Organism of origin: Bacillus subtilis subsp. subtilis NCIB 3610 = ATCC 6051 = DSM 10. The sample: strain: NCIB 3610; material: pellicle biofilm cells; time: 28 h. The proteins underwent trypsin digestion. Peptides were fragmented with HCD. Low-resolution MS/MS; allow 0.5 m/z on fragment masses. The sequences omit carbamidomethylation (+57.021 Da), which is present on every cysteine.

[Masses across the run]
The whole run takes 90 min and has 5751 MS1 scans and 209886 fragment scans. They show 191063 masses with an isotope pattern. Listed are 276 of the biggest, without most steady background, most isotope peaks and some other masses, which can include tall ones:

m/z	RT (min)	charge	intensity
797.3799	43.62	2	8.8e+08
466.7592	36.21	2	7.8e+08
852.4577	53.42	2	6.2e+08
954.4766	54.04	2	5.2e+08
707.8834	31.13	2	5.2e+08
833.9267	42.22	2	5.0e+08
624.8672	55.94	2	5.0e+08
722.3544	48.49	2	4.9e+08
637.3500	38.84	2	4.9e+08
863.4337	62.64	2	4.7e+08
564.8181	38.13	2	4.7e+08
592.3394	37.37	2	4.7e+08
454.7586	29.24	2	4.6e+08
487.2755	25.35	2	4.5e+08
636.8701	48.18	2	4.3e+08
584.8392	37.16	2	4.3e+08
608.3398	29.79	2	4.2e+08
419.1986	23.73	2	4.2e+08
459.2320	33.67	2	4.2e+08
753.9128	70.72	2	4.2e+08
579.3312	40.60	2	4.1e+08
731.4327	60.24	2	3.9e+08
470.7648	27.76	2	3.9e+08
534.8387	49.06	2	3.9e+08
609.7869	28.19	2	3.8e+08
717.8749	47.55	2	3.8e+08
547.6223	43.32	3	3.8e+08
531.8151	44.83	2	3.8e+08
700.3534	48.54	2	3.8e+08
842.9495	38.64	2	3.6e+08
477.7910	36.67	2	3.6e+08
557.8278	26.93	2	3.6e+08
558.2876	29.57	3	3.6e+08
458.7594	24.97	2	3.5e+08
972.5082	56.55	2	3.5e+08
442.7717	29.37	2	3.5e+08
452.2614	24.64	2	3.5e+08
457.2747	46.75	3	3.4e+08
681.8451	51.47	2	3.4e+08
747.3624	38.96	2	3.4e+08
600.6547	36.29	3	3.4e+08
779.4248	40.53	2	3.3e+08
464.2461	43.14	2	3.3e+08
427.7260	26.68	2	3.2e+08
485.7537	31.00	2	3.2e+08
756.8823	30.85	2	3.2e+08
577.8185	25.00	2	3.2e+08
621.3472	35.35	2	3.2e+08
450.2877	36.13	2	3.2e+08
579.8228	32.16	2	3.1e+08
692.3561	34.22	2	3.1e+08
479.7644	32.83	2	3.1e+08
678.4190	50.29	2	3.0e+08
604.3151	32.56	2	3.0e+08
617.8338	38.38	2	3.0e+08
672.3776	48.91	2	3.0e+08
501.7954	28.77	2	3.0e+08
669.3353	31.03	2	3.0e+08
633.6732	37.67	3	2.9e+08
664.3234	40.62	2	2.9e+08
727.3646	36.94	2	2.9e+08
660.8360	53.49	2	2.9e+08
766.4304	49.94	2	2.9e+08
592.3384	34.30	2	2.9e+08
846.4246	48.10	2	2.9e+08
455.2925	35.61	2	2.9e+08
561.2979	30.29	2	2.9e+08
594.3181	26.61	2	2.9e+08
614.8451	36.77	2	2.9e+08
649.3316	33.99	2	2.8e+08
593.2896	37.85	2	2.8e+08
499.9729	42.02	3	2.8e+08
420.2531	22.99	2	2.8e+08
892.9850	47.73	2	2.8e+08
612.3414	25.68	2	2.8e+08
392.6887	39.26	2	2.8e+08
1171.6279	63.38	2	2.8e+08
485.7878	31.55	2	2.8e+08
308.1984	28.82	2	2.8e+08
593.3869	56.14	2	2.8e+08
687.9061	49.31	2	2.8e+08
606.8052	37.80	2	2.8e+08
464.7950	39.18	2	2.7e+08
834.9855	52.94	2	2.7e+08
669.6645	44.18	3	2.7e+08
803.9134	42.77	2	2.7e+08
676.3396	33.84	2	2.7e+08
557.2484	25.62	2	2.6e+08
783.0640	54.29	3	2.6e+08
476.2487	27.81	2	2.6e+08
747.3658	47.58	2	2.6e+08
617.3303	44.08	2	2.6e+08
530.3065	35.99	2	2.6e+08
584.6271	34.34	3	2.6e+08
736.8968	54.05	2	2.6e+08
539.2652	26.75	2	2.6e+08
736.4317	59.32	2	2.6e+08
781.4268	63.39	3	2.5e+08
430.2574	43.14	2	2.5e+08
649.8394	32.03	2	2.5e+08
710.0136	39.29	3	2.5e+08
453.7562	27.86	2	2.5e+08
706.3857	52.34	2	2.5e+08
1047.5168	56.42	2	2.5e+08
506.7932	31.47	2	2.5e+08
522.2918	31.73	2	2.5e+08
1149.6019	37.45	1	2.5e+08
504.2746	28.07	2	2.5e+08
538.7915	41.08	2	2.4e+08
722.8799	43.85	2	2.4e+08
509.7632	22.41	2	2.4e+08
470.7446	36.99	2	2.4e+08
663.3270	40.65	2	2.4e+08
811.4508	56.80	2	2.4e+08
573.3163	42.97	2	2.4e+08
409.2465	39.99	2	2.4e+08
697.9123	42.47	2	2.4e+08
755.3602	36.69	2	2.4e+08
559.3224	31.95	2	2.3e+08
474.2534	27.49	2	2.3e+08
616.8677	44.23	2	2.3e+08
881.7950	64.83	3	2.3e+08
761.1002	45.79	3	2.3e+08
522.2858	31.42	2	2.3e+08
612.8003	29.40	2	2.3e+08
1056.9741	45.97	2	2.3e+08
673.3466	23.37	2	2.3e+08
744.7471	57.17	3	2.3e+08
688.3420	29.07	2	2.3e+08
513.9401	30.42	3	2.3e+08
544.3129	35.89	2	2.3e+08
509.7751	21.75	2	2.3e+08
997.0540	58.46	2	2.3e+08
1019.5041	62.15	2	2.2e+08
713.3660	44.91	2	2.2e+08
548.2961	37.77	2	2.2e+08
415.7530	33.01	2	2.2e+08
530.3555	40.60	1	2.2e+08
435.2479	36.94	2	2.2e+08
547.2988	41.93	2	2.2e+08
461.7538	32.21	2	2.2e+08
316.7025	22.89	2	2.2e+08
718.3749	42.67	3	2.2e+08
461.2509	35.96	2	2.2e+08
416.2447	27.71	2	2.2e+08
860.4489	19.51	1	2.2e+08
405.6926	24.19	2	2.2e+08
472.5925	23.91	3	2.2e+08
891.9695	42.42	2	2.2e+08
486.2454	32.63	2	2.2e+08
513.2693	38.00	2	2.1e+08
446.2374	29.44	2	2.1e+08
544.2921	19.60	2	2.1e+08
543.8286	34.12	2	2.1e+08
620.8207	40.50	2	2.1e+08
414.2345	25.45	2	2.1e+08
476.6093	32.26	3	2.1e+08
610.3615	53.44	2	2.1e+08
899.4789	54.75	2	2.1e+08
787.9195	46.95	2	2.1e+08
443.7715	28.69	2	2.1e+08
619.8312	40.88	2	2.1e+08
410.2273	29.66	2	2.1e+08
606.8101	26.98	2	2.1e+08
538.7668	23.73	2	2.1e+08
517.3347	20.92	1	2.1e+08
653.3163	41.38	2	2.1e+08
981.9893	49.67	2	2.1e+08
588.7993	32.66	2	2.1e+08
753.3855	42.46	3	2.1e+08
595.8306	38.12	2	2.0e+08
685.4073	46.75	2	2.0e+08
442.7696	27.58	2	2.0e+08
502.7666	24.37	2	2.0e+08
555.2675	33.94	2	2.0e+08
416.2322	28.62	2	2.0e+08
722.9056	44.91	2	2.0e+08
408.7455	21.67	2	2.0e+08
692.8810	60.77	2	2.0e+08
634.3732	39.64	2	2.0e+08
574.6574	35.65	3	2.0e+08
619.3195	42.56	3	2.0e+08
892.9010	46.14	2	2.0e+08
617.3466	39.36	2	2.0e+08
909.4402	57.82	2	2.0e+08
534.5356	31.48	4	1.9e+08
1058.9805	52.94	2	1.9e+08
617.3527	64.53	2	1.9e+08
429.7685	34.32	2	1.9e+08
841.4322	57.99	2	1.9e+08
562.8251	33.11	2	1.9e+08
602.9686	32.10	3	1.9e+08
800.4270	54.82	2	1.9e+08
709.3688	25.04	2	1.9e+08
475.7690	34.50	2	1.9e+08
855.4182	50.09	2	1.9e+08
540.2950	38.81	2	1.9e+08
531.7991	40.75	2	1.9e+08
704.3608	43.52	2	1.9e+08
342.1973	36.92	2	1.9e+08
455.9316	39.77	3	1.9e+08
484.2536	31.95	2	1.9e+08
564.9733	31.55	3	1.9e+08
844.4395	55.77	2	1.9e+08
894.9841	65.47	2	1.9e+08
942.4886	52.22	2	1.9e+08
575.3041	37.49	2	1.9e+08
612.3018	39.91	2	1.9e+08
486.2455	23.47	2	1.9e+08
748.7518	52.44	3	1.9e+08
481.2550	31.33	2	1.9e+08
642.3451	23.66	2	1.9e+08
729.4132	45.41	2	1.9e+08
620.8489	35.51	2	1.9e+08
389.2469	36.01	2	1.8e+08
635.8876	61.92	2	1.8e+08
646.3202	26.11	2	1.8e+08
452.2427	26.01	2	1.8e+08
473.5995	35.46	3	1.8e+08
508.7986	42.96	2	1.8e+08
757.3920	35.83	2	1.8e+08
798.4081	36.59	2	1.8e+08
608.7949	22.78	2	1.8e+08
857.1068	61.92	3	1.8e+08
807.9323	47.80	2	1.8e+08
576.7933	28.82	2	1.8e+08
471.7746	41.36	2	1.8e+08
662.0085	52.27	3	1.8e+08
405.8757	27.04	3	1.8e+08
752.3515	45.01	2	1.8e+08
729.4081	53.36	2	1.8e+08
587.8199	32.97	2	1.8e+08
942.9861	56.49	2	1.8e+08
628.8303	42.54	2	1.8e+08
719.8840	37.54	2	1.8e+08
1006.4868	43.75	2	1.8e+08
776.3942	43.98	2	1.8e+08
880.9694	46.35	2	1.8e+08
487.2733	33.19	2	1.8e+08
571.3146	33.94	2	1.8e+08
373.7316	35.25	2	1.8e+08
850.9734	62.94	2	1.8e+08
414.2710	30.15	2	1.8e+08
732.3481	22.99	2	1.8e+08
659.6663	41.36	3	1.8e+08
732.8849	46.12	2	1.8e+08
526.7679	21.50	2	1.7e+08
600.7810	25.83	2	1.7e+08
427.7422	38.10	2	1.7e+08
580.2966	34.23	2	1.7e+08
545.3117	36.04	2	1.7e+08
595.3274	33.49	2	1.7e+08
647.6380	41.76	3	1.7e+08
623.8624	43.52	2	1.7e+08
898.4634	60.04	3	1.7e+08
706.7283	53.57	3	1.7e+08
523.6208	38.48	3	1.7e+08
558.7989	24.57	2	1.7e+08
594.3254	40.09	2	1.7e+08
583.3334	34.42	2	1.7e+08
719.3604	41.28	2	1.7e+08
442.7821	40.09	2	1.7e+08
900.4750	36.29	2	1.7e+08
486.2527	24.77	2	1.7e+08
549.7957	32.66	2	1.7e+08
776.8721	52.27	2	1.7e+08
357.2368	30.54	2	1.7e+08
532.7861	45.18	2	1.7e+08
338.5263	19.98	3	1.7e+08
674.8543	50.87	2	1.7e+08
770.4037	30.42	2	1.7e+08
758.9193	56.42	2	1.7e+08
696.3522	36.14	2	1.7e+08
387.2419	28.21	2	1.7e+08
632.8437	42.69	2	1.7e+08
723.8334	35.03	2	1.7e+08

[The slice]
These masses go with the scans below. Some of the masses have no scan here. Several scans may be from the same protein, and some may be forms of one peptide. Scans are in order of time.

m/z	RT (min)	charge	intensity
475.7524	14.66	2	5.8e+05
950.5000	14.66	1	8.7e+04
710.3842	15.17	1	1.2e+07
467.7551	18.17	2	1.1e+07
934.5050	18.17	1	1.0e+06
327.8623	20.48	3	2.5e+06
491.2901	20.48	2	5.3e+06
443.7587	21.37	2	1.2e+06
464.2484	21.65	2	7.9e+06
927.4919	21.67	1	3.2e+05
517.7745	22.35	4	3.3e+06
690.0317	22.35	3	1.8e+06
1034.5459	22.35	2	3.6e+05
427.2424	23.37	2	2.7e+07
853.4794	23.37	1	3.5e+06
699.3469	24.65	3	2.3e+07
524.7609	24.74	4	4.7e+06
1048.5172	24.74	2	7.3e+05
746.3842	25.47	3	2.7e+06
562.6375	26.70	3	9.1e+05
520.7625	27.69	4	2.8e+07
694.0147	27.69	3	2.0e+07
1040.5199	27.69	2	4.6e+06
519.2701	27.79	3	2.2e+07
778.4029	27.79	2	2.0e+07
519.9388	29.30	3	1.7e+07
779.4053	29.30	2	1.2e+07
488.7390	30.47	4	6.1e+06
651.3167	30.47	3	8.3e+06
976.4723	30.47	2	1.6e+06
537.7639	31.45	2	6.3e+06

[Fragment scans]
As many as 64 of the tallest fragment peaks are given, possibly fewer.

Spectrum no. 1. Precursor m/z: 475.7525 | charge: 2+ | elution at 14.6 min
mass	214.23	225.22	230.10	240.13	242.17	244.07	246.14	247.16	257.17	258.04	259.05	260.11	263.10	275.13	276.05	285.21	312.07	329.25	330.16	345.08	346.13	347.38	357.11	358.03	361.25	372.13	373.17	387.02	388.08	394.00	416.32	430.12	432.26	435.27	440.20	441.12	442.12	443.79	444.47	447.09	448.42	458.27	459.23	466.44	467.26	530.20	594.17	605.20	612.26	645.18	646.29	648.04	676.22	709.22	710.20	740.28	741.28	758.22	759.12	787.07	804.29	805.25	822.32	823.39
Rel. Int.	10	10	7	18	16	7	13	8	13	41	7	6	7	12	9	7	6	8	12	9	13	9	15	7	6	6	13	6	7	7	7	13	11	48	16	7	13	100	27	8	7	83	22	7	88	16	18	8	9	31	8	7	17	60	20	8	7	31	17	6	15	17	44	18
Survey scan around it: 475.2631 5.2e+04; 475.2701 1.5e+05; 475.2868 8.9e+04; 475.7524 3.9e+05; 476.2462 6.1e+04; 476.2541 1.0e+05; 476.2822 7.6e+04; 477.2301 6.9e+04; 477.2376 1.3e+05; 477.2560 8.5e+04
Assignments:
| m/z | ion |
|---|---|
| 242.17 | b2 |
| 257.17 | y2-H2O |
| 258.04 | y2-NH3 |
| 275.13 | y2 |
| 346.13 | y3 |
| 357.11 | b3 |
| 430.12 | y4-NH3 |
| 447.09 | y4 |
| 594.17 | y5 |
| 605.20 | b5 |
| 676.22 | b6 |
| 709.22 | y6 |
| 710.20 | y6 M+1 |
| 804.29 | b7 |
| 805.25 | y7-NH3 |
| 822.32 | y7 |
| 823.39 | y7 M+1 |
Best candidate: KIDM[Oxidation]TAQK
Est. probability: 0.99
Competing matches: none
Protein: Uncharacterized protein YuaE (yuaE, O32078)

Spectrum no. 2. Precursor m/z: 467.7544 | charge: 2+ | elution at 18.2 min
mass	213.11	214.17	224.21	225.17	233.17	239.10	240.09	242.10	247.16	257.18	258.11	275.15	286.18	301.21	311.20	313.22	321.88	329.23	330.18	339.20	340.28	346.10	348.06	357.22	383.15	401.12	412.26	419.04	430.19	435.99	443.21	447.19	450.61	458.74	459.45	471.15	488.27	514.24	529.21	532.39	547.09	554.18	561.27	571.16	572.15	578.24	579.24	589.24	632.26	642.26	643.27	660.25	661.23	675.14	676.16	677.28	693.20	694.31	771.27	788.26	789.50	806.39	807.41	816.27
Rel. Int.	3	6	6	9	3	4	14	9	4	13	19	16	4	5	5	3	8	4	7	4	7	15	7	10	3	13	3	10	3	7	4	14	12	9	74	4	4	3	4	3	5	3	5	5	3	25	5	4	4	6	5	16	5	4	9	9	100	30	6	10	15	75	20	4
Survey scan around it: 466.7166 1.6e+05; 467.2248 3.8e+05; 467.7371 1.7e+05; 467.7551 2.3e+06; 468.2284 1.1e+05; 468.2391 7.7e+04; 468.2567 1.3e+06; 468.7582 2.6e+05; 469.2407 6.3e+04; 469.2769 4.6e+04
Against scan 1, this peptide measures about 16.00 Da lighter. Recurring here: scan 1's b2, b3, y2, y3 and y4. Shifted by that mass: that scan's b5 to 589.24, b6 to 660.25, b7 to 788.26, y5 to 578.24, y6 to 693.20.
Assignments:
| m/z | ion |
|---|---|
| 214.17 | a2 |
| 225.17 | b2-NH3 |
| 242.10 | b2 |
| 257.18 | y2-H2O |
| 258.11 | y2-NH3 |
| 275.15 | y2 |
| 339.20 | b3-H2O |
| 346.10 | y3 |
| 357.22 | b3 |
| 430.19 | y4-NH3 |
| 447.19 | y4 |
| 458.74 | parent-H2O^2 |
| 471.15 | b4-NH3 |
| 488.27 | b4 |
| 571.16 | b5-H2O |
| 578.24 | y5 |
| 579.24 | y5 M+1 |
| 589.24 | b5 |
| 632.26 | a6 |
| 642.26 | b6-H2O |
| 660.25 | b6 |
| 661.23 | b6 M+1 |
| 693.20 | y6 |
| 694.31 | y6 M+1 |
| 771.27 | b7-NH3 |
| 788.26 | b7 |
| 806.39 | y7 |
| 807.41 | y7 M+1 |
Best candidate: KIDMTAQK
Est. probability: 0.99
Competing matches: none
Protein: Uncharacterized protein YuaE (yuaE, O32078)

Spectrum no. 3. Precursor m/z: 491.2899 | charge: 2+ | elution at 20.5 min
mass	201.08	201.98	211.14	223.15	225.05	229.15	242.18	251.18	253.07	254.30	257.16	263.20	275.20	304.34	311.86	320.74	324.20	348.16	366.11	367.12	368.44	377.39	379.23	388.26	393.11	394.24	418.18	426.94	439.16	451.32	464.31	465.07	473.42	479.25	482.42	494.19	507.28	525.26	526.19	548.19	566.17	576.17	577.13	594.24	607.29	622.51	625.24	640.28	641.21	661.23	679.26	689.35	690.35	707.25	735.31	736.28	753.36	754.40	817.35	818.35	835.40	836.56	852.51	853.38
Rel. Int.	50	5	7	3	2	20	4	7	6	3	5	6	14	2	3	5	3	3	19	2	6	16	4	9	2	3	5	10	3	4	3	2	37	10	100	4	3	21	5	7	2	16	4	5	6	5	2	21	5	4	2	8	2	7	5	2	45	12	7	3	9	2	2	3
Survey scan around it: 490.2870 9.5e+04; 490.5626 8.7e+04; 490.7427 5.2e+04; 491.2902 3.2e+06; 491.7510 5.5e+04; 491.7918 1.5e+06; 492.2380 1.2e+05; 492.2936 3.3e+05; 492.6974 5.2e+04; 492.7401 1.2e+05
Assignments:
| m/z | ion |
|---|---|
| 201.08 | a2 |
| 211.14 | b2-H2O |
| 229.15 | b2 |
| 257.16 | y2-H2O |
| 275.20 | y2 |
| 324.20 | b3-H2O |
| 377.39 | y6^2 |
| 388.26 | y3 |
| 426.94 | y7^2 |
| 439.16 | b4-H2O |
| 482.42 | parent-H2O^2 |
| 507.28 | y4-H2O |
| 525.26 | y4 |
| 526.19 | y4 M+1 |
| 576.17 | b5-H2O |
| 577.13 | b5-H2O M+1 |
| 594.24 | b5 |
| 640.28 | y5 |
| 641.21 | y5 M+1 |
| 679.26 | a6 |
| 689.35 | b6-H2O |
| 690.35 | b6-H2O M+1 |
| 707.25 | b6 |
| 753.36 | y6 |
| 754.40 | y6 M+1 |
| 817.35 | b7-H2O |
| 835.40 | b7 |
| 836.56 | b7 M+1 |
| 852.51 | y7 |
Best candidate: EVLDHLKK
Est. probability: 0.99
Competing matches: none
Protein: Uncharacterized protein YuaE (yuaE, O32078)

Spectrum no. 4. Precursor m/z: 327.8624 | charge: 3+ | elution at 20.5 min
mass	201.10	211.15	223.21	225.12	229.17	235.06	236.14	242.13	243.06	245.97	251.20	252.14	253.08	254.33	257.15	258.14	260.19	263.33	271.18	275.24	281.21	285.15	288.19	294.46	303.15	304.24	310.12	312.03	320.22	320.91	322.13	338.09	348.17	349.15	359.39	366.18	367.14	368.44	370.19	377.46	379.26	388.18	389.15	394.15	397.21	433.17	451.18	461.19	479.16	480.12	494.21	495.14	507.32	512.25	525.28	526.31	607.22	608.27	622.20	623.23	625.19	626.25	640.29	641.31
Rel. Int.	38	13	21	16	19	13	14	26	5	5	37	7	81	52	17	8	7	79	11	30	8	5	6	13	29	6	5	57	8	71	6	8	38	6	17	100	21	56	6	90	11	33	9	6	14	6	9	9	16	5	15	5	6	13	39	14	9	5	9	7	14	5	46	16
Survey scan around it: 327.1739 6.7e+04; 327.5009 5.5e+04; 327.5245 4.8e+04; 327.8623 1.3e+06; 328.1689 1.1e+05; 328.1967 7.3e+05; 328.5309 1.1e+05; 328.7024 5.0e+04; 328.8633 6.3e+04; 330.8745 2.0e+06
Same neutral mass as scan 3, in a different charge state and at about the same time. The peaks in common include scan 3's y2, y3, y4, y5 and y6^2.
Assignments:
| m/z | ion |
|---|---|
| 201.10 | a2 |
| 211.15 | b2-H2O |
| 229.17 | b4^2 or b2 |
| 257.15 | y2-H2O |
| 263.33 | y4^2 |
| 275.24 | y2 |
| 320.91 | y5^2 |
| 370.19 | y3-H2O |
| 377.46 | y6^2 |
| 388.18 | y3 |
| 389.15 | y3 M+1 |
| 525.28 | y4 |
| 526.31 | y4 M+1 |
| 640.29 | y5 |
| 641.31 | y5 M+1 |
Best candidate: EVLDHLKK
Est. probability: 0.99
Competing matches: none
Protein: Uncharacterized protein YuaE (yuaE, O32078)

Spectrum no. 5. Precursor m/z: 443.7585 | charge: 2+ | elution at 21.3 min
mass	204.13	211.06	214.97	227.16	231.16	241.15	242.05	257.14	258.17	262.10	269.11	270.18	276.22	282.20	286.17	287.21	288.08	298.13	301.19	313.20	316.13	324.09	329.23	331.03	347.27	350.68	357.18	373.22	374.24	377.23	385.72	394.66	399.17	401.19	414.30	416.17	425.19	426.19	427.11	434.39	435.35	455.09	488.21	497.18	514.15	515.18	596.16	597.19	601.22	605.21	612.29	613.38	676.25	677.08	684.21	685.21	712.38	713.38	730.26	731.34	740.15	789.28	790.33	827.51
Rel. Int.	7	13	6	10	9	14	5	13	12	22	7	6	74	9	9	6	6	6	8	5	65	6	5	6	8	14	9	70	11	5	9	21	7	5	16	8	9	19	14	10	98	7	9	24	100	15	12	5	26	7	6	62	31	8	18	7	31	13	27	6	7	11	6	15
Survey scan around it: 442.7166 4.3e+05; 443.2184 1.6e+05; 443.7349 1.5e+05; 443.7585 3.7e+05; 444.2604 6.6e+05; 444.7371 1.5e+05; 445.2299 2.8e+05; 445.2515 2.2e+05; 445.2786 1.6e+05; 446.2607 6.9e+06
Assignments:
| m/z | ion |
|---|---|
| 257.14 | y2-NH3 |
| 269.11 | b2-NH3 |
| 286.17 | b2 |
| 301.19 | y5^2 |
| 373.22 | y3 |
| 374.24 | y3 M+1 |
| 399.17 | b3 |
| 488.21 | y4 |
| 497.18 | b4-NH3 |
| 514.15 | b4 |
| 515.18 | b4 M+1 |
| 596.16 | b5-NH3 |
| 597.19 | b5-NH3 M+1 |
| 601.22 | y5 |
| 613.38 | b5 |
| 712.38 | b6 |
| 713.38 | b6 M+1 |
| 730.26 | y6 |
| 731.34 | y6 M+1 |
Best candidate: RELDVVR
Est. probability: 0.99
Competing matches: none
Protein: Uncharacterized protein YuaE (yuaE, O32078)

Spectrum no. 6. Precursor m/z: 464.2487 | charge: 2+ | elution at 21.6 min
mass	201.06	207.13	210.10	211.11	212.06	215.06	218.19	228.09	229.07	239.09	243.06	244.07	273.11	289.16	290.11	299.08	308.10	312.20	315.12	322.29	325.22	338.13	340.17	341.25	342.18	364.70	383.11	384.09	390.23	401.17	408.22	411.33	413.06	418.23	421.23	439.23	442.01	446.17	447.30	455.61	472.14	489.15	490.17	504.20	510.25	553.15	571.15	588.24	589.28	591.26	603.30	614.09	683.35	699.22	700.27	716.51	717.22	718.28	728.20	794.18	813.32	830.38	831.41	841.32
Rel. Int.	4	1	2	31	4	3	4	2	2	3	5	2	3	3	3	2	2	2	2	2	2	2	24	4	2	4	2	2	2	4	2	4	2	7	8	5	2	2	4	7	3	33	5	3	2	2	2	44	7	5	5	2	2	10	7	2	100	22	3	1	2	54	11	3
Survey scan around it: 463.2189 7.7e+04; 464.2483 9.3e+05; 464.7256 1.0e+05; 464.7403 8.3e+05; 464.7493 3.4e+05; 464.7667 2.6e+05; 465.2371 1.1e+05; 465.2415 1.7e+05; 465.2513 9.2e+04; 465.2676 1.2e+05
Assignments:
| m/z | ion |
|---|---|
| 211.11 | b2 |
| 273.11 | y2-NH3 |
| 290.11 | y2 |
| 312.20 | a3 |
| 340.17 | b3 |
| 401.17 | y3-NH3 |
| 418.23 | y3 |
| 421.23 | b4-H2O |
| 439.23 | b4 |
| 472.14 | y4-NH3 |
| 489.15 | y4 |
| 490.17 | y4 M+1 |
| 510.25 | b5 |
| 588.24 | y5 |
| 589.28 | y5 M+1 |
| 699.22 | y6-H2O |
| 717.22 | y6 |
| 718.28 | y6 M+1 |
| 830.38 | y7 |
| 831.41 | y7 M+1 |
Best candidate: PLEVAQDR
Est. probability: 0.99
Competing matches: none
Protein: Uncharacterized protein YuaE (yuaE, O32078)

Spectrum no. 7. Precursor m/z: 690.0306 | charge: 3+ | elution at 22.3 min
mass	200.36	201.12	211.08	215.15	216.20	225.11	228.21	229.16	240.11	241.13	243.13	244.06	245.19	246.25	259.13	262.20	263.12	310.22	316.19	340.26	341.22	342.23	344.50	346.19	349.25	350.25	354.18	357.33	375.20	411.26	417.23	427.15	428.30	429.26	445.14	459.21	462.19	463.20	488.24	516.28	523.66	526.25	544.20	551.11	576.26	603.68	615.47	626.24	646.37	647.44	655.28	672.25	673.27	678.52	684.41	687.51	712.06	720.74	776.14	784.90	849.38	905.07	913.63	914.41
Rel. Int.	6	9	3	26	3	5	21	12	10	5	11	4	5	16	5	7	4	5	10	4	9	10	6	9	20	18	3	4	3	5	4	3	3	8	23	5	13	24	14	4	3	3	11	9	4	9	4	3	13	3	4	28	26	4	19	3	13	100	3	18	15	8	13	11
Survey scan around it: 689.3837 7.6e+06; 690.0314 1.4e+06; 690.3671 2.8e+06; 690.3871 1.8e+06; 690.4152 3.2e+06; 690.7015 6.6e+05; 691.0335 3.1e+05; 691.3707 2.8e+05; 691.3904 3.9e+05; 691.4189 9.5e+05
Assignments:
| m/z | ion |
|---|---|
| 215.15 | a2 |
| 225.11 | b2-H2O |
| 243.13 | b2 |
| 354.18 | b3-H2O |
| 417.23 | y3 |
| 551.11 | y9^2 |
| 615.47 | y10^2 |
| 672.25 | y11^2 |
| 684.41 | parent-H2O^3 |
| 687.51 | y5 |
| 720.74 | y12^2 |
| 784.90 | y13^2 |
| 849.38 | y14^2 |
| 913.63 | y15^2 |
Best candidate: EIEEKPLEVAQDRNNKR
Est. probability: 0.99
Competing matches: none
Protein: Uncharacterized protein YuaE (yuaE, O32078)

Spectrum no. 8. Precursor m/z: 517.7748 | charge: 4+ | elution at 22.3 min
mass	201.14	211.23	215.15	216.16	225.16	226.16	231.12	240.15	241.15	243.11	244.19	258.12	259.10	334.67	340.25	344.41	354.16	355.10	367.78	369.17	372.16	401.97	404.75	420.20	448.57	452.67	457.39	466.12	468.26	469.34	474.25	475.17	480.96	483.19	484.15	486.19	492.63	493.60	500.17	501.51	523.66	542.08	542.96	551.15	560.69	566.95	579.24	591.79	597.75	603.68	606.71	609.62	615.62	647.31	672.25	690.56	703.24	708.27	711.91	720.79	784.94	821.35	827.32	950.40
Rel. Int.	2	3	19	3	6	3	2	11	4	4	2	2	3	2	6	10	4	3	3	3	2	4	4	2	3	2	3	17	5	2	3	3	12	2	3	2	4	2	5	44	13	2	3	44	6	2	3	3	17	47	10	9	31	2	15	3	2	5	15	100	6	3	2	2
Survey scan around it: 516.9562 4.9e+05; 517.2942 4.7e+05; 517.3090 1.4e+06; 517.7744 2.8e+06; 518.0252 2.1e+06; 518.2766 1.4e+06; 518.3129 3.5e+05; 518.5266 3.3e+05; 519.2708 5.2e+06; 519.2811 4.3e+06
The same neutral mass as scan 7, at another charge and at about the same time. Shared peaks include scan 7's b2, y9^2, y10^2, y11^2 and y12^2.
Assignments:
| m/z | ion |
|---|---|
| 215.15 | a2 |
| 225.16 | b2-H2O |
| 243.11 | b2 |
| 344.41 | y5^2 |
| 354.16 | b3-H2O |
| 372.16 | b3 |
| 466.12 | y7^2 |
| 480.96 | y12^3 |
| 483.19 | b4-H2O |
| 501.51 | y8^2 |
| 523.66 | y13^3 |
| 551.15 | y9^2 |
| 606.71 | y10-H2O^2 or y10-NH3^2 |
| 609.62 | y15^3 |
| 615.62 | y10^2 |
| 672.25 | y11^2 |
| 720.79 | y12^2 |
Best candidate: EIEEKPLEVAQDRNNKR
Est. probability: 0.99
Competing matches: none
Protein: Uncharacterized protein YuaE (yuaE, O32078)

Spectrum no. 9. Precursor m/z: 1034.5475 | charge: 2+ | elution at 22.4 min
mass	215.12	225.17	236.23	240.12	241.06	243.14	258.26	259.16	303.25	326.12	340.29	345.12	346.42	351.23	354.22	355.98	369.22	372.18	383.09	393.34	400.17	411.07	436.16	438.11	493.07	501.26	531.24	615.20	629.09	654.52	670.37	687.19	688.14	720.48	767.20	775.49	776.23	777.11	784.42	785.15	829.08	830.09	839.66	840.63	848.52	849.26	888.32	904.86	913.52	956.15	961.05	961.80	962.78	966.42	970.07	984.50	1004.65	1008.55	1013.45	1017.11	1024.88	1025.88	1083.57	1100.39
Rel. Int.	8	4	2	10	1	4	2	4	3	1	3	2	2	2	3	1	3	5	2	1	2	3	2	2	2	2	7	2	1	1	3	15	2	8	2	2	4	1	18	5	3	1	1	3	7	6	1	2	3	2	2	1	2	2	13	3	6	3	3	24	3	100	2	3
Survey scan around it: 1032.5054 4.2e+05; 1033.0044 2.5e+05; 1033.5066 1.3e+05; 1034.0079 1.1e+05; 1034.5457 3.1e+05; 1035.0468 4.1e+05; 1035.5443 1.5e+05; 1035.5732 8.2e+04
The same neutral mass as scan 8, in a different charge state and at about the same time. Shared peaks include scan 8's b2, b3 and y12^2.
Assignments:
| m/z | ion |
|---|---|
| 215.12 | a2 |
| 225.17 | b2-H2O |
| 243.14 | b2 |
| 303.25 | y2 |
| 354.22 | b3-H2O |
| 372.18 | b3 |
| 400.17 | y3-NH3 |
| 531.24 | y4 |
| 670.37 | y5-NH3 |
| 687.19 | y5 |
| 688.14 | y5 M+1 |
| 720.48 | y12^2 |
| 784.42 | y6-H2O or y13^2 |
| 970.07 | y16^2 |
| 984.50 | y8-NH3 |
| 1025.88 | parent-H2O^2 |
| 1083.57 | y9-NH3 |
Best candidate: EIEEKPLEVAQDRNNKR
Est. probability: 0.99
Competing matches: none
Protein: Uncharacterized protein YuaE (yuaE, O32078)

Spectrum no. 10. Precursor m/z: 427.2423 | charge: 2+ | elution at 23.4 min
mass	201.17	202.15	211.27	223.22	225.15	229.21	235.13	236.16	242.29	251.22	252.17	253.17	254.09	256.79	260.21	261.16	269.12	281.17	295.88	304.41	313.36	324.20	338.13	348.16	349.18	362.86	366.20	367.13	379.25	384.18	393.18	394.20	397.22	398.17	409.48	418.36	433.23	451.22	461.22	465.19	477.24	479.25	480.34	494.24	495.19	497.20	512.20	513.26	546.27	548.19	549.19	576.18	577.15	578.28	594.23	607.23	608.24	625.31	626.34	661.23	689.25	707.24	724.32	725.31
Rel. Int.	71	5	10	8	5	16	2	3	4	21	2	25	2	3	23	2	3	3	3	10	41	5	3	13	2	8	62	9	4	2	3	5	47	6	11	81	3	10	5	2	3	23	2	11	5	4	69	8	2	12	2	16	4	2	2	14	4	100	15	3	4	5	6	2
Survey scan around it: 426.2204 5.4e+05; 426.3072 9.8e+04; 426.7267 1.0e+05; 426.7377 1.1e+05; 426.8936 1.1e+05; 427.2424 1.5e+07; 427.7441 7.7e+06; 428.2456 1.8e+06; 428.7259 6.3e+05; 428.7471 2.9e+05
Compared with scan 3, this peptide measures about 128.10 Da lighter. Shared peaks include scan 3's b2, b5 and b6. Shifted by that mass, divided by the ion's charge: that scan's y3 to 260.21 (y2 here), y4 to 397.22 (y3 here), y5 to 512.20 (y4 here), y6 to 625.31 (y5 here), y6^2 to 313.36 (y5^2 here).
Assignments:
| m/z | ion |
|---|---|
| 201.17 | a2 |
| 229.21 | b2 |
| 260.21 | y2 |
| 313.36 | y5^2 |
| 324.20 | b3-H2O |
| 379.25 | y3-H2O |
| 397.22 | y3 |
| 398.17 | y3 M+1 |
| 418.36 | parent-H2O^2 |
| 494.24 | y4-H2O |
| 512.20 | y4 |
| 513.26 | y4 M+1 |
| 576.18 | b5-H2O |
| 577.15 | b5-H2O M+1 |
| 594.23 | b5 |
| 625.31 | y5 |
| 626.34 | y5 M+1 |
| 689.25 | b6-H2O |
| 707.24 | b6 |
| 724.32 | y6 |
| 725.31 | y6 M+1 |
Best candidate: EVLDHLK
Est. probability: 0.99
Competing matches: none
Protein: Uncharacterized protein YuaE (yuaE, O32078)

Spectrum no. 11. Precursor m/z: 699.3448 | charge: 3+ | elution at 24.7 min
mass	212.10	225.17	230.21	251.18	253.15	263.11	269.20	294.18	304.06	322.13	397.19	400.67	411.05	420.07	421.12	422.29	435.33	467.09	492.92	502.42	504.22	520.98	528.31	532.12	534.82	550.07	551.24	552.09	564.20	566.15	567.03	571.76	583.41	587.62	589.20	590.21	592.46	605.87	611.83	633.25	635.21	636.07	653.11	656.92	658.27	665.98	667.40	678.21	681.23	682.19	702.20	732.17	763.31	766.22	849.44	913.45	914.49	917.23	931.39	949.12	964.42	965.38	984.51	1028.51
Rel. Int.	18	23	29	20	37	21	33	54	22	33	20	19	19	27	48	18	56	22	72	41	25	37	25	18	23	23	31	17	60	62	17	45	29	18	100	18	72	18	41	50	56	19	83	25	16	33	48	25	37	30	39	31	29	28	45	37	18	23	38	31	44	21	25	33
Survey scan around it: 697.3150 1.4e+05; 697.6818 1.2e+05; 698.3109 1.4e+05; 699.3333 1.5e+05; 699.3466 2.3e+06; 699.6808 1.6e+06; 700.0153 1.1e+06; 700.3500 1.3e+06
Assignments:
| m/z | ion |
|---|---|
| 269.20 | a3 |
| 294.18 | y2 |
| 504.22 | b5-NH3 |
| 534.82 | b10^2 |
| 566.15 | y5 |
| 567.03 | y5 M+1 |
| 571.76 | y15^3 |
| 583.41 | y10^2 or b11-H2O^2 |
| 592.46 | b11^2 |
| 633.25 | y17^3 |
| 653.11 | y6 |
| 656.92 | b12-H2O^2 or y18^3 |
| 665.98 | b12^2 |
| 667.40 | y12^2 |
| 732.17 | y13^2 |
| 763.31 | b7 |
| 766.22 | y7 |
| 913.45 | y8 |
| 914.49 | y8 M+1 |
| 931.39 | b9 |
| 949.12 | y17^2 |
| 984.51 | y18^2 |
| 1028.51 | y9 |
Best candidate: KAPSHLEPAHDFISGSQM[Oxidation]K
Est. probability: 0.99
Competing matches: none
Protein: Uncharacterized protein YuaE (yuaE, O32078)

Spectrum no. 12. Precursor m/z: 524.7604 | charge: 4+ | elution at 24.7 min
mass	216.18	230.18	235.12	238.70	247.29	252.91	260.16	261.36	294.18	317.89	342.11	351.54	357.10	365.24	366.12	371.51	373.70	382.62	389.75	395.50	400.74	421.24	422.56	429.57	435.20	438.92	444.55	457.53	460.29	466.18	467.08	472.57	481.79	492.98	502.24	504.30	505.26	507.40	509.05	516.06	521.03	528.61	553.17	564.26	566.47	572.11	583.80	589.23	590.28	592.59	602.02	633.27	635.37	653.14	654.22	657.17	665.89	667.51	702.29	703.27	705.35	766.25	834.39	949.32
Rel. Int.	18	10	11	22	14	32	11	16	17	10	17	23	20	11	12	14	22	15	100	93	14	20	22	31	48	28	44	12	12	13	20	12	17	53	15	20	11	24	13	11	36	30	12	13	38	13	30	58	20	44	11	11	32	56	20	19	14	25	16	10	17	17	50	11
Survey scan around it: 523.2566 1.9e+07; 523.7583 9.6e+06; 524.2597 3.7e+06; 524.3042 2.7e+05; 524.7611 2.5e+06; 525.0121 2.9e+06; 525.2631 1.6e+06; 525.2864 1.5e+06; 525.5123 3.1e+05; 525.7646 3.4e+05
Same neutral mass as scan 11, at another charge and at about the same time. The peaks in common include scan 11's b11^2, b12^2, y2, y5, y6, y12^2 and y17^2.
Assignments:
| m/z | ion |
|---|---|
| 261.36 | b5^2 |
| 294.18 | y2 |
| 317.89 | b6^2 |
| 395.50 | b11^3 |
| 444.55 | b12^3 |
| 466.18 | b9^2 |
| 504.30 | b5-NH3 |
| 566.47 | y5 |
| 592.59 | b11^2 |
| 653.14 | y6 |
| 654.22 | y6 M+1 |
| 665.89 | b12^2 |
| 667.51 | y12^2 |
| 766.25 | y7 or b14^2 |
| 949.32 | y17^2 |
Best candidate: KAPSHLEPAHDFISGSQM[Oxidation]K
Est. probability: 0.99
Competing matches: none
Protein: Uncharacterized protein YuaE (yuaE, O32078)

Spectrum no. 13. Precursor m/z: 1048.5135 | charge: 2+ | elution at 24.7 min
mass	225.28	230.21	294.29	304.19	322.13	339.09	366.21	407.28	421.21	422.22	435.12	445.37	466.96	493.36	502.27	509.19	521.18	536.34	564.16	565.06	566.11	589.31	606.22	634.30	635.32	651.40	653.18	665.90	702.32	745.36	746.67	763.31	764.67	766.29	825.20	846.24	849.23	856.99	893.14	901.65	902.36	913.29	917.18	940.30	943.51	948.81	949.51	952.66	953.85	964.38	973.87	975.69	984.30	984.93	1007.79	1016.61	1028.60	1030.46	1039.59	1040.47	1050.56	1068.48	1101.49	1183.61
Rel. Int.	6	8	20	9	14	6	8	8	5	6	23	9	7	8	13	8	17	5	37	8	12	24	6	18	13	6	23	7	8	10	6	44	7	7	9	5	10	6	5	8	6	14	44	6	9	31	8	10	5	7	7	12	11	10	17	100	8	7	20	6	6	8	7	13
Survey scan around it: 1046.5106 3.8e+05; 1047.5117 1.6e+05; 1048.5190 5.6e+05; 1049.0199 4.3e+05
Same neutral mass as scan 11, at another charge and at about the same time. The peaks in common include scan 11's b7, y5, y6, y7, y8, y17^2 and y18^2.
Assignments:
| m/z | ion |
|---|---|
| 366.21 | b4-H2O |
| 422.22 | y3 |
| 509.19 | y4 |
| 521.18 | b5 |
| 566.11 | y5 |
| 606.22 | a6 |
| 634.30 | b6 |
| 653.18 | y6 |
| 745.36 | b7-H2O |
| 763.31 | b7 |
| 766.29 | y7 |
| 856.99 | y15^2 |
| 913.29 | y8 |
| 948.81 | y17^2 |
| 984.30 | y18^2 |
| 1039.59 | parent-H2O^2 |
| 1050.56 | b10-H2O |
| 1068.48 | b10 |
| 1183.61 | b11 |
Best candidate: KAPSHLEPAHDFISGSQM[Oxidation]K
Est. probability: 0.99
Competing matches: none
Protein: Uncharacterized protein YuaE (yuaE, O32078)

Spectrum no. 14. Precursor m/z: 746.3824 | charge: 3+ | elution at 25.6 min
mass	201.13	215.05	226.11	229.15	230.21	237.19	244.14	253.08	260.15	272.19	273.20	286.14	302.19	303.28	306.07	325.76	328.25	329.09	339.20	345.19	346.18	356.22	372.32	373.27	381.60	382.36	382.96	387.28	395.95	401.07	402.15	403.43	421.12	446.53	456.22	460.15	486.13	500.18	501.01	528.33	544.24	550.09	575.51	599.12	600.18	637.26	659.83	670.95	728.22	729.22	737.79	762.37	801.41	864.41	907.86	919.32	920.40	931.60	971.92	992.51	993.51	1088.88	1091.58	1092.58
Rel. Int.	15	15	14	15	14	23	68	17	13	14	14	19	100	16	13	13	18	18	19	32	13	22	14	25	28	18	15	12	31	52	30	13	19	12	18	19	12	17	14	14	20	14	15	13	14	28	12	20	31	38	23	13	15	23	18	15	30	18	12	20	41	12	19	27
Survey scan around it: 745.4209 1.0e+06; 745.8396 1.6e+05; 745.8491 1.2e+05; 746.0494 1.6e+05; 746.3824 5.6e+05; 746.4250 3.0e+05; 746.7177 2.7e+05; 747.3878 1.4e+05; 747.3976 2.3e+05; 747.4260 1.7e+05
Assignments: none
Best candidate: no peptide assigned

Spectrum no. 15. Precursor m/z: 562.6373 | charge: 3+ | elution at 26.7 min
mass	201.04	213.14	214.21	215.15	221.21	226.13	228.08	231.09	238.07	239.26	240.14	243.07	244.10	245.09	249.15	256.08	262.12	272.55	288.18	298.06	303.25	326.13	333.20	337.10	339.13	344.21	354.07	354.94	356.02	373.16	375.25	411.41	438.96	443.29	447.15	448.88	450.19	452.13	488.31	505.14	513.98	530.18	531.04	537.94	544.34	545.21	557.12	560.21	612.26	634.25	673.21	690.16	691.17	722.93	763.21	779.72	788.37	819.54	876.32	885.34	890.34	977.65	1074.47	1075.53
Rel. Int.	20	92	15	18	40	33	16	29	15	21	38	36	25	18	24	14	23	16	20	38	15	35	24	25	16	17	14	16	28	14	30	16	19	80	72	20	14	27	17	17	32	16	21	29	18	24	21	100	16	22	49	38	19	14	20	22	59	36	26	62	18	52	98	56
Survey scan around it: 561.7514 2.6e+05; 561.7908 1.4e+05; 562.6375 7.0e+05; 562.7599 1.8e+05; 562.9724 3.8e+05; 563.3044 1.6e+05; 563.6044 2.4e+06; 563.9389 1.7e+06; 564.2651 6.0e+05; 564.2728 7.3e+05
Assignments:
| m/z | ion |
|---|---|
| 243.07 | b4^2 |
| 288.18 | y2 |
| 339.13 | b3-NH3 |
| 356.02 | b3 |
| 375.25 | y3 |
| 537.94 | y9^2 |
| 544.34 | y4-NH3 |
| 612.26 | b5 |
| 690.16 | y5 |
| 691.17 | y5 M+1 |
| 722.93 | y12^2 |
| 779.72 | y13^2 |
| 819.54 | y6 |
| 890.34 | y7 |
| 977.65 | y8 |
| 1074.47 | y9 |
| 1075.53 | y9 M+1 |
Best candidate: KLNQKPSAEEWSIR
Est. probability: 0.99
Competing matches: none
Protein: Uncharacterized protein YuaE (yuaE, O32078)

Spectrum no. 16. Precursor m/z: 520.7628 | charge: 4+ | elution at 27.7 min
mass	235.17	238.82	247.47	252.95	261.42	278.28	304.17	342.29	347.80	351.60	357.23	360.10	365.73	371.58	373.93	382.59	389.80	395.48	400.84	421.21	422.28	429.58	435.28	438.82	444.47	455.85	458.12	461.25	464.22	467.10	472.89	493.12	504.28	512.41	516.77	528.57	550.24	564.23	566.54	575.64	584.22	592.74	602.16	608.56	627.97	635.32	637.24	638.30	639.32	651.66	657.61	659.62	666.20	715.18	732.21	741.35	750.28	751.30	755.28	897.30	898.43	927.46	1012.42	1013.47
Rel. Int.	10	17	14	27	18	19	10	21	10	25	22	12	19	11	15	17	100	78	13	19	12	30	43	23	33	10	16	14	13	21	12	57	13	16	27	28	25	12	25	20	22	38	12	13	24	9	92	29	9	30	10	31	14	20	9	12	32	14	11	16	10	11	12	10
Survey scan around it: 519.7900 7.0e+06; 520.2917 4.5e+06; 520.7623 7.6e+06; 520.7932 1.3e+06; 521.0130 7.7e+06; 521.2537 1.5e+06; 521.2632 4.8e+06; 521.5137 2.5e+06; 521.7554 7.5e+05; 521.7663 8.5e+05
Compared with scan 13, the neutral mass is about 15.99 Da lighter. Shifted by that mass: that scan's y4 to 493.12, y5 to 550.24, y6 to 637.24, y7 to 750.28, y8 to 897.30.
Assignments:
| m/z | ion |
|---|---|
| 278.28 | y2 |
| 395.48 | b11^3 |
| 444.47 | b12^3 |
| 493.12 | y4 |
| 550.24 | y5 |
| 592.74 | b11^2 |
| 637.24 | y6 |
| 638.30 | y6 M+1 |
| 659.62 | y12^2 |
| 750.28 | y7 |
| 751.30 | y7 M+1 |
| 897.30 | y8 |
| 898.43 | y8 M+1 |
| 1012.42 | y9 |
| 1013.47 | y9 M+1 |
Best candidate: KAPSHLEPAHDFISGSQMK
Est. probability: 0.99
Competing matches: none
Protein: Uncharacterized protein YuaE (yuaE, O32078)

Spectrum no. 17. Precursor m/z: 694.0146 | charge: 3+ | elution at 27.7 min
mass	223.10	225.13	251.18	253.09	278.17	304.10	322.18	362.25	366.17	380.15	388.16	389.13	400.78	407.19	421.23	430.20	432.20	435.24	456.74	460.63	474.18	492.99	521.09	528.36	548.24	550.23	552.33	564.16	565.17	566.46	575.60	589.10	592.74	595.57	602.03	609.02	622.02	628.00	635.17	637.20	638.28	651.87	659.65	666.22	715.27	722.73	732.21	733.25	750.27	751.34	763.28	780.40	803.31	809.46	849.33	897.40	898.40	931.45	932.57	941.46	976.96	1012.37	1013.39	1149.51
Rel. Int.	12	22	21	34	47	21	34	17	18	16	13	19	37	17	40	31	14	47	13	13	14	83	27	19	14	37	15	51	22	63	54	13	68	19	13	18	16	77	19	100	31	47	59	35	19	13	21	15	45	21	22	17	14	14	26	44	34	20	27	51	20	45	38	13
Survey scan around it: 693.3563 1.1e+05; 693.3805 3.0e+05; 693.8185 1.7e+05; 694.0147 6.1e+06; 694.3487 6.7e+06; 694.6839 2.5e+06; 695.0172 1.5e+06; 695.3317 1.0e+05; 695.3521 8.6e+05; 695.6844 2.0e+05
Same neutral mass as scan 16, at another charge and at about the same time. Recurring here: scan 16's b11^2, y2, y5, y6, y7, y8, y9 and y12^2.
Assignments:
| m/z | ion |
|---|---|
| 278.17 | y2 |
| 366.17 | b4-H2O |
| 388.16 | y3-H2O |
| 389.13 | y3-NH3 |
| 550.23 | y5 |
| 575.60 | y10^2 |
| 592.74 | b11^2 |
| 637.20 | y6 |
| 638.28 | y6 M+1 |
| 659.65 | y12^2 |
| 666.22 | b12^2 |
| 750.27 | y7 |
| 751.34 | y7 M+1 |
| 763.28 | b7 |
| 780.40 | y14^2 |
| 849.33 | y15^2 |
| 897.40 | y8 |
| 931.45 | b9 |
| 976.96 | y18^2 |
| 1012.37 | y9 |
| 1149.51 | y10 |
Best candidate: KAPSHLEPAHDFISGSQMK
Est. probability: 0.99
Competing matches: none
Protein: Uncharacterized protein YuaE (yuaE, O32078)

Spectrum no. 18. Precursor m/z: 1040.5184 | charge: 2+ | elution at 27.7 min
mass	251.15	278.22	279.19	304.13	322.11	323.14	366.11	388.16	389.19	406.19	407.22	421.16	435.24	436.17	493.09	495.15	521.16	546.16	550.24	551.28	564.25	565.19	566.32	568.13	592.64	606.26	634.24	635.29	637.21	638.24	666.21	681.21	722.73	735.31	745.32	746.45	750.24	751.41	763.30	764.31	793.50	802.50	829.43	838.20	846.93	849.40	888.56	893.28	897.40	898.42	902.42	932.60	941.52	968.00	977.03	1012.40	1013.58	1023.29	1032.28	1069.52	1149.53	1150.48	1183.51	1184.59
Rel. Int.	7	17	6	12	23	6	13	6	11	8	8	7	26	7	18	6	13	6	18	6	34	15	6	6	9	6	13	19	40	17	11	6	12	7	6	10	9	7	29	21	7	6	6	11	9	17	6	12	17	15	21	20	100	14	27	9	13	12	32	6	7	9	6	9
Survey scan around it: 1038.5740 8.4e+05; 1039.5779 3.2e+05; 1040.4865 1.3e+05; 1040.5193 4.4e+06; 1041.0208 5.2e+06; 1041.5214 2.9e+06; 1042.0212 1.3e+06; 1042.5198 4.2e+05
Same neutral mass as scan 16, at another charge and at about the same time. The peaks in common include that scan's y4, y5, y6, y7, y8 and y9.
Assignments:
| m/z | ion |
|---|---|
| 366.11 | b4-H2O |
| 388.16 | y3-H2O |
| 389.19 | y3-NH3 |
| 406.19 | y3 |
| 493.09 | y4 |
| 521.16 | b5 |
| 550.24 | y5 |
| 551.28 | y5 M+1 |
| 606.26 | a6 |
| 634.24 | b6 |
| 637.21 | y6 |
| 638.24 | y6 M+1 |
| 735.31 | a7 |
| 745.32 | b7-H2O |
| 750.24 | y7 |
| 763.30 | b7 |
| 897.40 | y8 |
| 1012.40 | y9 |
| 1032.28 | parent-NH3^2 |
| 1149.53 | y10 |
| 1183.51 | b11 |
Best candidate: KAPSHLEPAHDFISGSQMK
Est. probability: 0.99
Competing matches: none
Protein: Uncharacterized protein YuaE (yuaE, O32078)

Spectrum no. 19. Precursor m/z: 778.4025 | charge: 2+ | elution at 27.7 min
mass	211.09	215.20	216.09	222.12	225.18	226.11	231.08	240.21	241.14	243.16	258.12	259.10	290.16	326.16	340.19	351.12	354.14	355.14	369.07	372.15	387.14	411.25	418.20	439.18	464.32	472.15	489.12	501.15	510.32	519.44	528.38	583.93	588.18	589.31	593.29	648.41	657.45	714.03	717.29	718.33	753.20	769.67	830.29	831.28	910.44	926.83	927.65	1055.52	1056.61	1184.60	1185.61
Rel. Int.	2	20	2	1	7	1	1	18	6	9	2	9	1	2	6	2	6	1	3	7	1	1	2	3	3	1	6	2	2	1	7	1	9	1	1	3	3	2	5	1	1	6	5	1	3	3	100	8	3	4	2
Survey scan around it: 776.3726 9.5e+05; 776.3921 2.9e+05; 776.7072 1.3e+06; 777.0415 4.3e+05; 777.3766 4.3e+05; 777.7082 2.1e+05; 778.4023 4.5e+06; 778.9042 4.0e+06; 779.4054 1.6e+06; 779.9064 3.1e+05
Against scan 7, this peptide measures about 512.28 Da lighter. Shared peaks include that scan's b2. Shifted by that mass, divided by the ion's charge: that scan's y12^2 to 464.32 (y8^2 here), y13^2 to 528.38 (y9^2 here), y15^2 to 657.45 (y11^2 here).
Assignments:
| m/z | ion |
|---|---|
| 215.20 | a2 |
| 225.18 | b2-H2O |
| 243.16 | b2 |
| 354.14 | b3-H2O |
| 355.14 | b3-H2O M+1 |
| 372.15 | b3 |
| 464.32 | y8^2 |
| 489.12 | y4 |
| 528.38 | y9^2 |
| 588.18 | y5 |
| 589.31 | y5 M+1 |
| 648.41 | y11-H2O^2 |
| 657.45 | y11^2 |
| 717.29 | y6 |
| 718.33 | y6 M+1 |
| 830.29 | y7 |
| 831.28 | y7 M+1 |
| 910.44 | y8-NH3 |
| 927.65 | y8 |
| 1055.52 | y9 |
| 1056.61 | y9 M+1 |
| 1184.60 | y10 |
| 1185.61 | y10 M+1 |
Best candidate: EIEEKPLEVAQDR
Est. probability: 0.99
Competing matches: none
Protein: Uncharacterized protein YuaE (yuaE, O32078)

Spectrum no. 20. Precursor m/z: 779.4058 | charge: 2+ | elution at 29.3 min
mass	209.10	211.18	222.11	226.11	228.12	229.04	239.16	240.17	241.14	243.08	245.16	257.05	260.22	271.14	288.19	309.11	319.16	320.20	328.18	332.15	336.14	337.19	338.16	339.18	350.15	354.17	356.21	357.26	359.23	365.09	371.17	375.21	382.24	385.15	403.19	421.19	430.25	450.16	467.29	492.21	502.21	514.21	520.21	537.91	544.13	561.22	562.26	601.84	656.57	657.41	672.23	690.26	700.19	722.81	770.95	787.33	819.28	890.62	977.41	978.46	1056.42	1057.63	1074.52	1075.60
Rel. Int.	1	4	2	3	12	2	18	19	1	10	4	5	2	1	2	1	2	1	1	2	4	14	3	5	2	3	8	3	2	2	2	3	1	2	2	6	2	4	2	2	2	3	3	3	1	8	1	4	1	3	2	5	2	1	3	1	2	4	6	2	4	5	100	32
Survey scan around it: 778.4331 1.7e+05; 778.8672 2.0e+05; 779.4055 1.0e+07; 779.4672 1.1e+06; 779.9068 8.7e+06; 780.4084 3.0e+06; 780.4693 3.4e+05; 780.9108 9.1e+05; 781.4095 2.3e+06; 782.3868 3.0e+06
Against scan 15, this peptide measures about 128.09 Da lighter. Shared peaks include that scan's y2, y3, y5, y8, y9 and y9^2. Shifted by that mass: that scan's b3 to 228.12 (b2 here).
Assignments:
| m/z | ion |
|---|---|
| 211.18 | b2-NH3 |
| 228.12 | b2 |
| 288.19 | y2 |
| 339.18 | b3-NH3 |
| 356.21 | b3 |
| 375.21 | y3 |
| 537.91 | y9^2 |
| 561.22 | y4 |
| 562.26 | y4 M+1 |
| 601.84 | y10^2 |
| 690.26 | y5 |
| 977.41 | y8 |
| 978.46 | y8 M+1 |
| 1056.42 | y9-H2O |
| 1074.52 | y9 |
| 1075.60 | y9 M+1 |
Best candidate: LNQKPSAEEWSIR
Est. probability: 0.99
Competing matches: none
Protein: Uncharacterized protein YuaE (yuaE, O32078)

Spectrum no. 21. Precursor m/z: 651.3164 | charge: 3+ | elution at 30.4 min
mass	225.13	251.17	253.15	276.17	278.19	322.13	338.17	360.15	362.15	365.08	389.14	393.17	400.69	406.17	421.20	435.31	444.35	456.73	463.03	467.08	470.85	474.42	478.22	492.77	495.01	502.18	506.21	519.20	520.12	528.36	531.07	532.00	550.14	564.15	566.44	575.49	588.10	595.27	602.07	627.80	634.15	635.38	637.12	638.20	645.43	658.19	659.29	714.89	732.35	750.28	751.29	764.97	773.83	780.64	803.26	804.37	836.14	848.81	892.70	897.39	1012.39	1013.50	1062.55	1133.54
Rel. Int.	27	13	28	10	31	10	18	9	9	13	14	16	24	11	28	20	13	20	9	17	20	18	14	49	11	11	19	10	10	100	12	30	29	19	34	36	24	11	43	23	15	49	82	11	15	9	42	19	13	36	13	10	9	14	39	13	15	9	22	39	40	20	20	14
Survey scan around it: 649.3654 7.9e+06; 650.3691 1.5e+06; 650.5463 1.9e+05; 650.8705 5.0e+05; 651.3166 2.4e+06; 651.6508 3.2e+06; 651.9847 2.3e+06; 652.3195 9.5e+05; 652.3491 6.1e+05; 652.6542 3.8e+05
Compared with scan 17, the neutral mass is about 128.09 Da lighter. Shared peaks include scan 17's y5, y6, y7, y8, y9, y10^2, y12^2 and y14^2. Moved by the same mass, divided by the ion's charge: scan 17's b7 to 635.38 (b6 here), b9 to 803.26 (b8 here), b11^2 to 528.36 (b10^2 here), b12^2 to 602.07 (b11^2 here).
Assignments:
| m/z | ion |
|---|---|
| 278.19 | y2 |
| 389.14 | y3-NH3 |
| 393.17 | b4 |
| 406.17 | y3 |
| 470.85 | b9^2 |
| 506.21 | b5 |
| 519.20 | b10-H2O^2 |
| 528.36 | b10^2 |
| 550.14 | y5 |
| 566.44 | y15^3 |
| 575.49 | y10^2 |
| 602.07 | b11^2 |
| 627.80 | y17^3 |
| 635.38 | b6 |
| 637.12 | y6 |
| 638.20 | y6 M+1 |
| 645.43 | parent-H2O^3 |
| 658.19 | b12^2 |
| 659.29 | y12^2 |
| 732.35 | b7 |
| 750.28 | y7 |
| 751.29 | y7 M+1 |
| 764.97 | b15-H2O^2 |
| 773.83 | b15^2 |
| 780.64 | y14^2 |
| 803.26 | b8 |
| 804.37 | b8 M+1 |
| 848.81 | y15^2 |
| 892.70 | y16^2 |
| 897.39 | y8 |
| 1012.39 | y9 |
| 1013.50 | y9 M+1 |
Best candidate: APSHLEPAHDFISGSQMK
Est. probability: 0.99
Competing matches: none
Protein: Uncharacterized protein YuaE (yuaE, O32078)

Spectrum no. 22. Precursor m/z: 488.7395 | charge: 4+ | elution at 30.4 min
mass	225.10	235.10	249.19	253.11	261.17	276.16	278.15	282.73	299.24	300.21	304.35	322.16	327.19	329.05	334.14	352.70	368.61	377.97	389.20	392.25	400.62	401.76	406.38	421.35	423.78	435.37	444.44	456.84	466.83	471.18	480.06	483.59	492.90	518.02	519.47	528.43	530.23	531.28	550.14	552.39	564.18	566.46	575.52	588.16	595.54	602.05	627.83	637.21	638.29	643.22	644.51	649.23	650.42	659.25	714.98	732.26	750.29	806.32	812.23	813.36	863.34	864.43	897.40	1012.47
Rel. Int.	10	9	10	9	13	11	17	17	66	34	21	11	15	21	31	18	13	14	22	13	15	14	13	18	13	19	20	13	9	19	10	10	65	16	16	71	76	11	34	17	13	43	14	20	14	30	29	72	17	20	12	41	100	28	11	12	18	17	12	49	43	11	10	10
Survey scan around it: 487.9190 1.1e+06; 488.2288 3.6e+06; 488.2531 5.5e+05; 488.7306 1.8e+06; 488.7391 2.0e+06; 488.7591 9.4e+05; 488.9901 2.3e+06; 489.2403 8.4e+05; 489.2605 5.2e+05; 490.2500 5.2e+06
Same neutral mass as scan 21, at another charge and at about the same time. Shared peaks include that scan's y5, y6, y7, y8, y9, y10^2, y12^2 and y17^3.
Assignments:
| m/z | ion |
|---|---|
| 278.15 | y2 |
| 492.90 | y4 |
| 528.43 | b10^2 |
| 550.14 | y5 |
| 575.52 | y10^2 |
| 602.05 | b11^2 |
| 627.83 | y17^3 |
| 637.21 | y6 |
| 638.29 | y6 M+1 |
| 649.23 | b12-H2O^2 |
| 659.25 | y12^2 |
| 732.26 | b7 |
| 750.29 | y7 |
| 897.40 | y8 |
| 1012.47 | y9 |
Best candidate: APSHLEPAHDFISGSQMK
Est. probability: 0.99
Competing matches: none
Protein: Uncharacterized protein YuaE (yuaE, O32078)

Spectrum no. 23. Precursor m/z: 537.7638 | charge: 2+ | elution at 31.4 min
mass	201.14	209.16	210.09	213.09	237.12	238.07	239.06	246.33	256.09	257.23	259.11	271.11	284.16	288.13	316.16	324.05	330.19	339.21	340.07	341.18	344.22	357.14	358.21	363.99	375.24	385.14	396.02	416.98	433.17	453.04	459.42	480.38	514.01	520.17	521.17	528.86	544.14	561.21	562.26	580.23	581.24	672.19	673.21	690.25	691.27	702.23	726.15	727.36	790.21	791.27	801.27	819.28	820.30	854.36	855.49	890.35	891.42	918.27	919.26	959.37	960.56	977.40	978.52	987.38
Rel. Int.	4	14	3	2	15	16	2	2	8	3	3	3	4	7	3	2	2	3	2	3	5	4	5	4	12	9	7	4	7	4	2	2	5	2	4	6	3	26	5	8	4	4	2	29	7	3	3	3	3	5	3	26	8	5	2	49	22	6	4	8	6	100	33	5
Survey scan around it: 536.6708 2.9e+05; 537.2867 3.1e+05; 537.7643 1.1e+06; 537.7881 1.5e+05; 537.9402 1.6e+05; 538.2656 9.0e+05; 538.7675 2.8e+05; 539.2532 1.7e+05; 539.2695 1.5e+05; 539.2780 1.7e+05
Compared with scan 20, this peptide measures about 483.28 Da lighter. Shared peaks include that scan's y2, y3, y4, y5 and y8.
Assignments:
| m/z | ion |
|---|---|
| 238.07 | b3-H2O |
| 256.09 | b3 |
| 271.11 | y2-NH3 |
| 288.13 | y2 |
| 358.21 | y3-NH3 |
| 375.24 | y3 |
| 385.14 | b4 |
| 561.21 | y4 |
| 562.26 | y4 M+1 |
| 690.25 | y5 |
| 691.27 | y5 M+1 |
| 801.27 | y6-H2O |
| 819.28 | y6 |
| 820.30 | y6 M+1 |
| 890.35 | y7 |
| 891.42 | y7 M+1 |
| 959.37 | y8-H2O |
| 960.56 | y8-H2O M+1 |
| 977.40 | y8 |
| 978.52 | y8 M+1 |
Best candidate: PSAEEWSIR
Est. probability: 0.99
Competing matches: none
Protein: Uncharacterized protein YuaE (yuaE, O32078)

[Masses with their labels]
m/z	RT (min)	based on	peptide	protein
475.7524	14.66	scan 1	KIDM[Oxidation]TAQK	yuaE
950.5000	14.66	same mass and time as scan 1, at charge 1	KIDM[Oxidation]TAQK	yuaE
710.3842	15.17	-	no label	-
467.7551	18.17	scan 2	KIDMTAQK	yuaE
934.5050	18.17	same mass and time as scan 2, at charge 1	KIDMTAQK	yuaE
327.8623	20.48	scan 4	EVLDHLKK	yuaE
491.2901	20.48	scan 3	EVLDHLKK	yuaE
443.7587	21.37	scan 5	RELDVVR	yuaE
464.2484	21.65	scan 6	PLEVAQDR	yuaE
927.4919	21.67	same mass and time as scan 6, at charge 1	PLEVAQDR	yuaE
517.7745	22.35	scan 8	EIEEKPLEVAQDRNNKR	yuaE
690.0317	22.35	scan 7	EIEEKPLEVAQDRNNKR	yuaE
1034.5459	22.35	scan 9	EIEEKPLEVAQDRNNKR	yuaE
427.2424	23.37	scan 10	EVLDHLK	yuaE
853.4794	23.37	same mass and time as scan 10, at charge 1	EVLDHLK	yuaE
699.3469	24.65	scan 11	KAPSHLEPAHDFISGSQM[Oxidation]K	yuaE
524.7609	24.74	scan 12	KAPSHLEPAHDFISGSQM[Oxidation]K	yuaE
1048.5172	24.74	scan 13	KAPSHLEPAHDFISGSQM[Oxidation]K	yuaE
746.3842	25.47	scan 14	no label	-
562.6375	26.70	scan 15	KLNQKPSAEEWSIR	yuaE
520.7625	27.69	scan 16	KAPSHLEPAHDFISGSQMK	yuaE
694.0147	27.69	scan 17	KAPSHLEPAHDFISGSQMK	yuaE
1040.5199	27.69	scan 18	KAPSHLEPAHDFISGSQMK	yuaE
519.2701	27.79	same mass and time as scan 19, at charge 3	EIEEKPLEVAQDR	yuaE
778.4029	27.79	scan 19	EIEEKPLEVAQDR	yuaE
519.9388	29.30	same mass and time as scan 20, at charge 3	LNQKPSAEEWSIR	yuaE
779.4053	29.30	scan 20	LNQKPSAEEWSIR	yuaE
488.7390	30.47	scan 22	APSHLEPAHDFISGSQMK	yuaE
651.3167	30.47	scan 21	APSHLEPAHDFISGSQMK	yuaE
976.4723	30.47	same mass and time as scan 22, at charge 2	APSHLEPAHDFISGSQMK	yuaE
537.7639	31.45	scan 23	PSAEEWSIR	yuaE

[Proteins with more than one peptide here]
- Scans 1, 2, 3, 4, 5, 6, 7, 8, 9, 10, 11, 12, 13, 15, 16, 17, 18, 19, 20, 21, 22 and 23: 12 peptides of Uncharacterized protein YuaE (yuaE, O32078). These scans cover residues 22-50 and 63-105 of its 162 residues.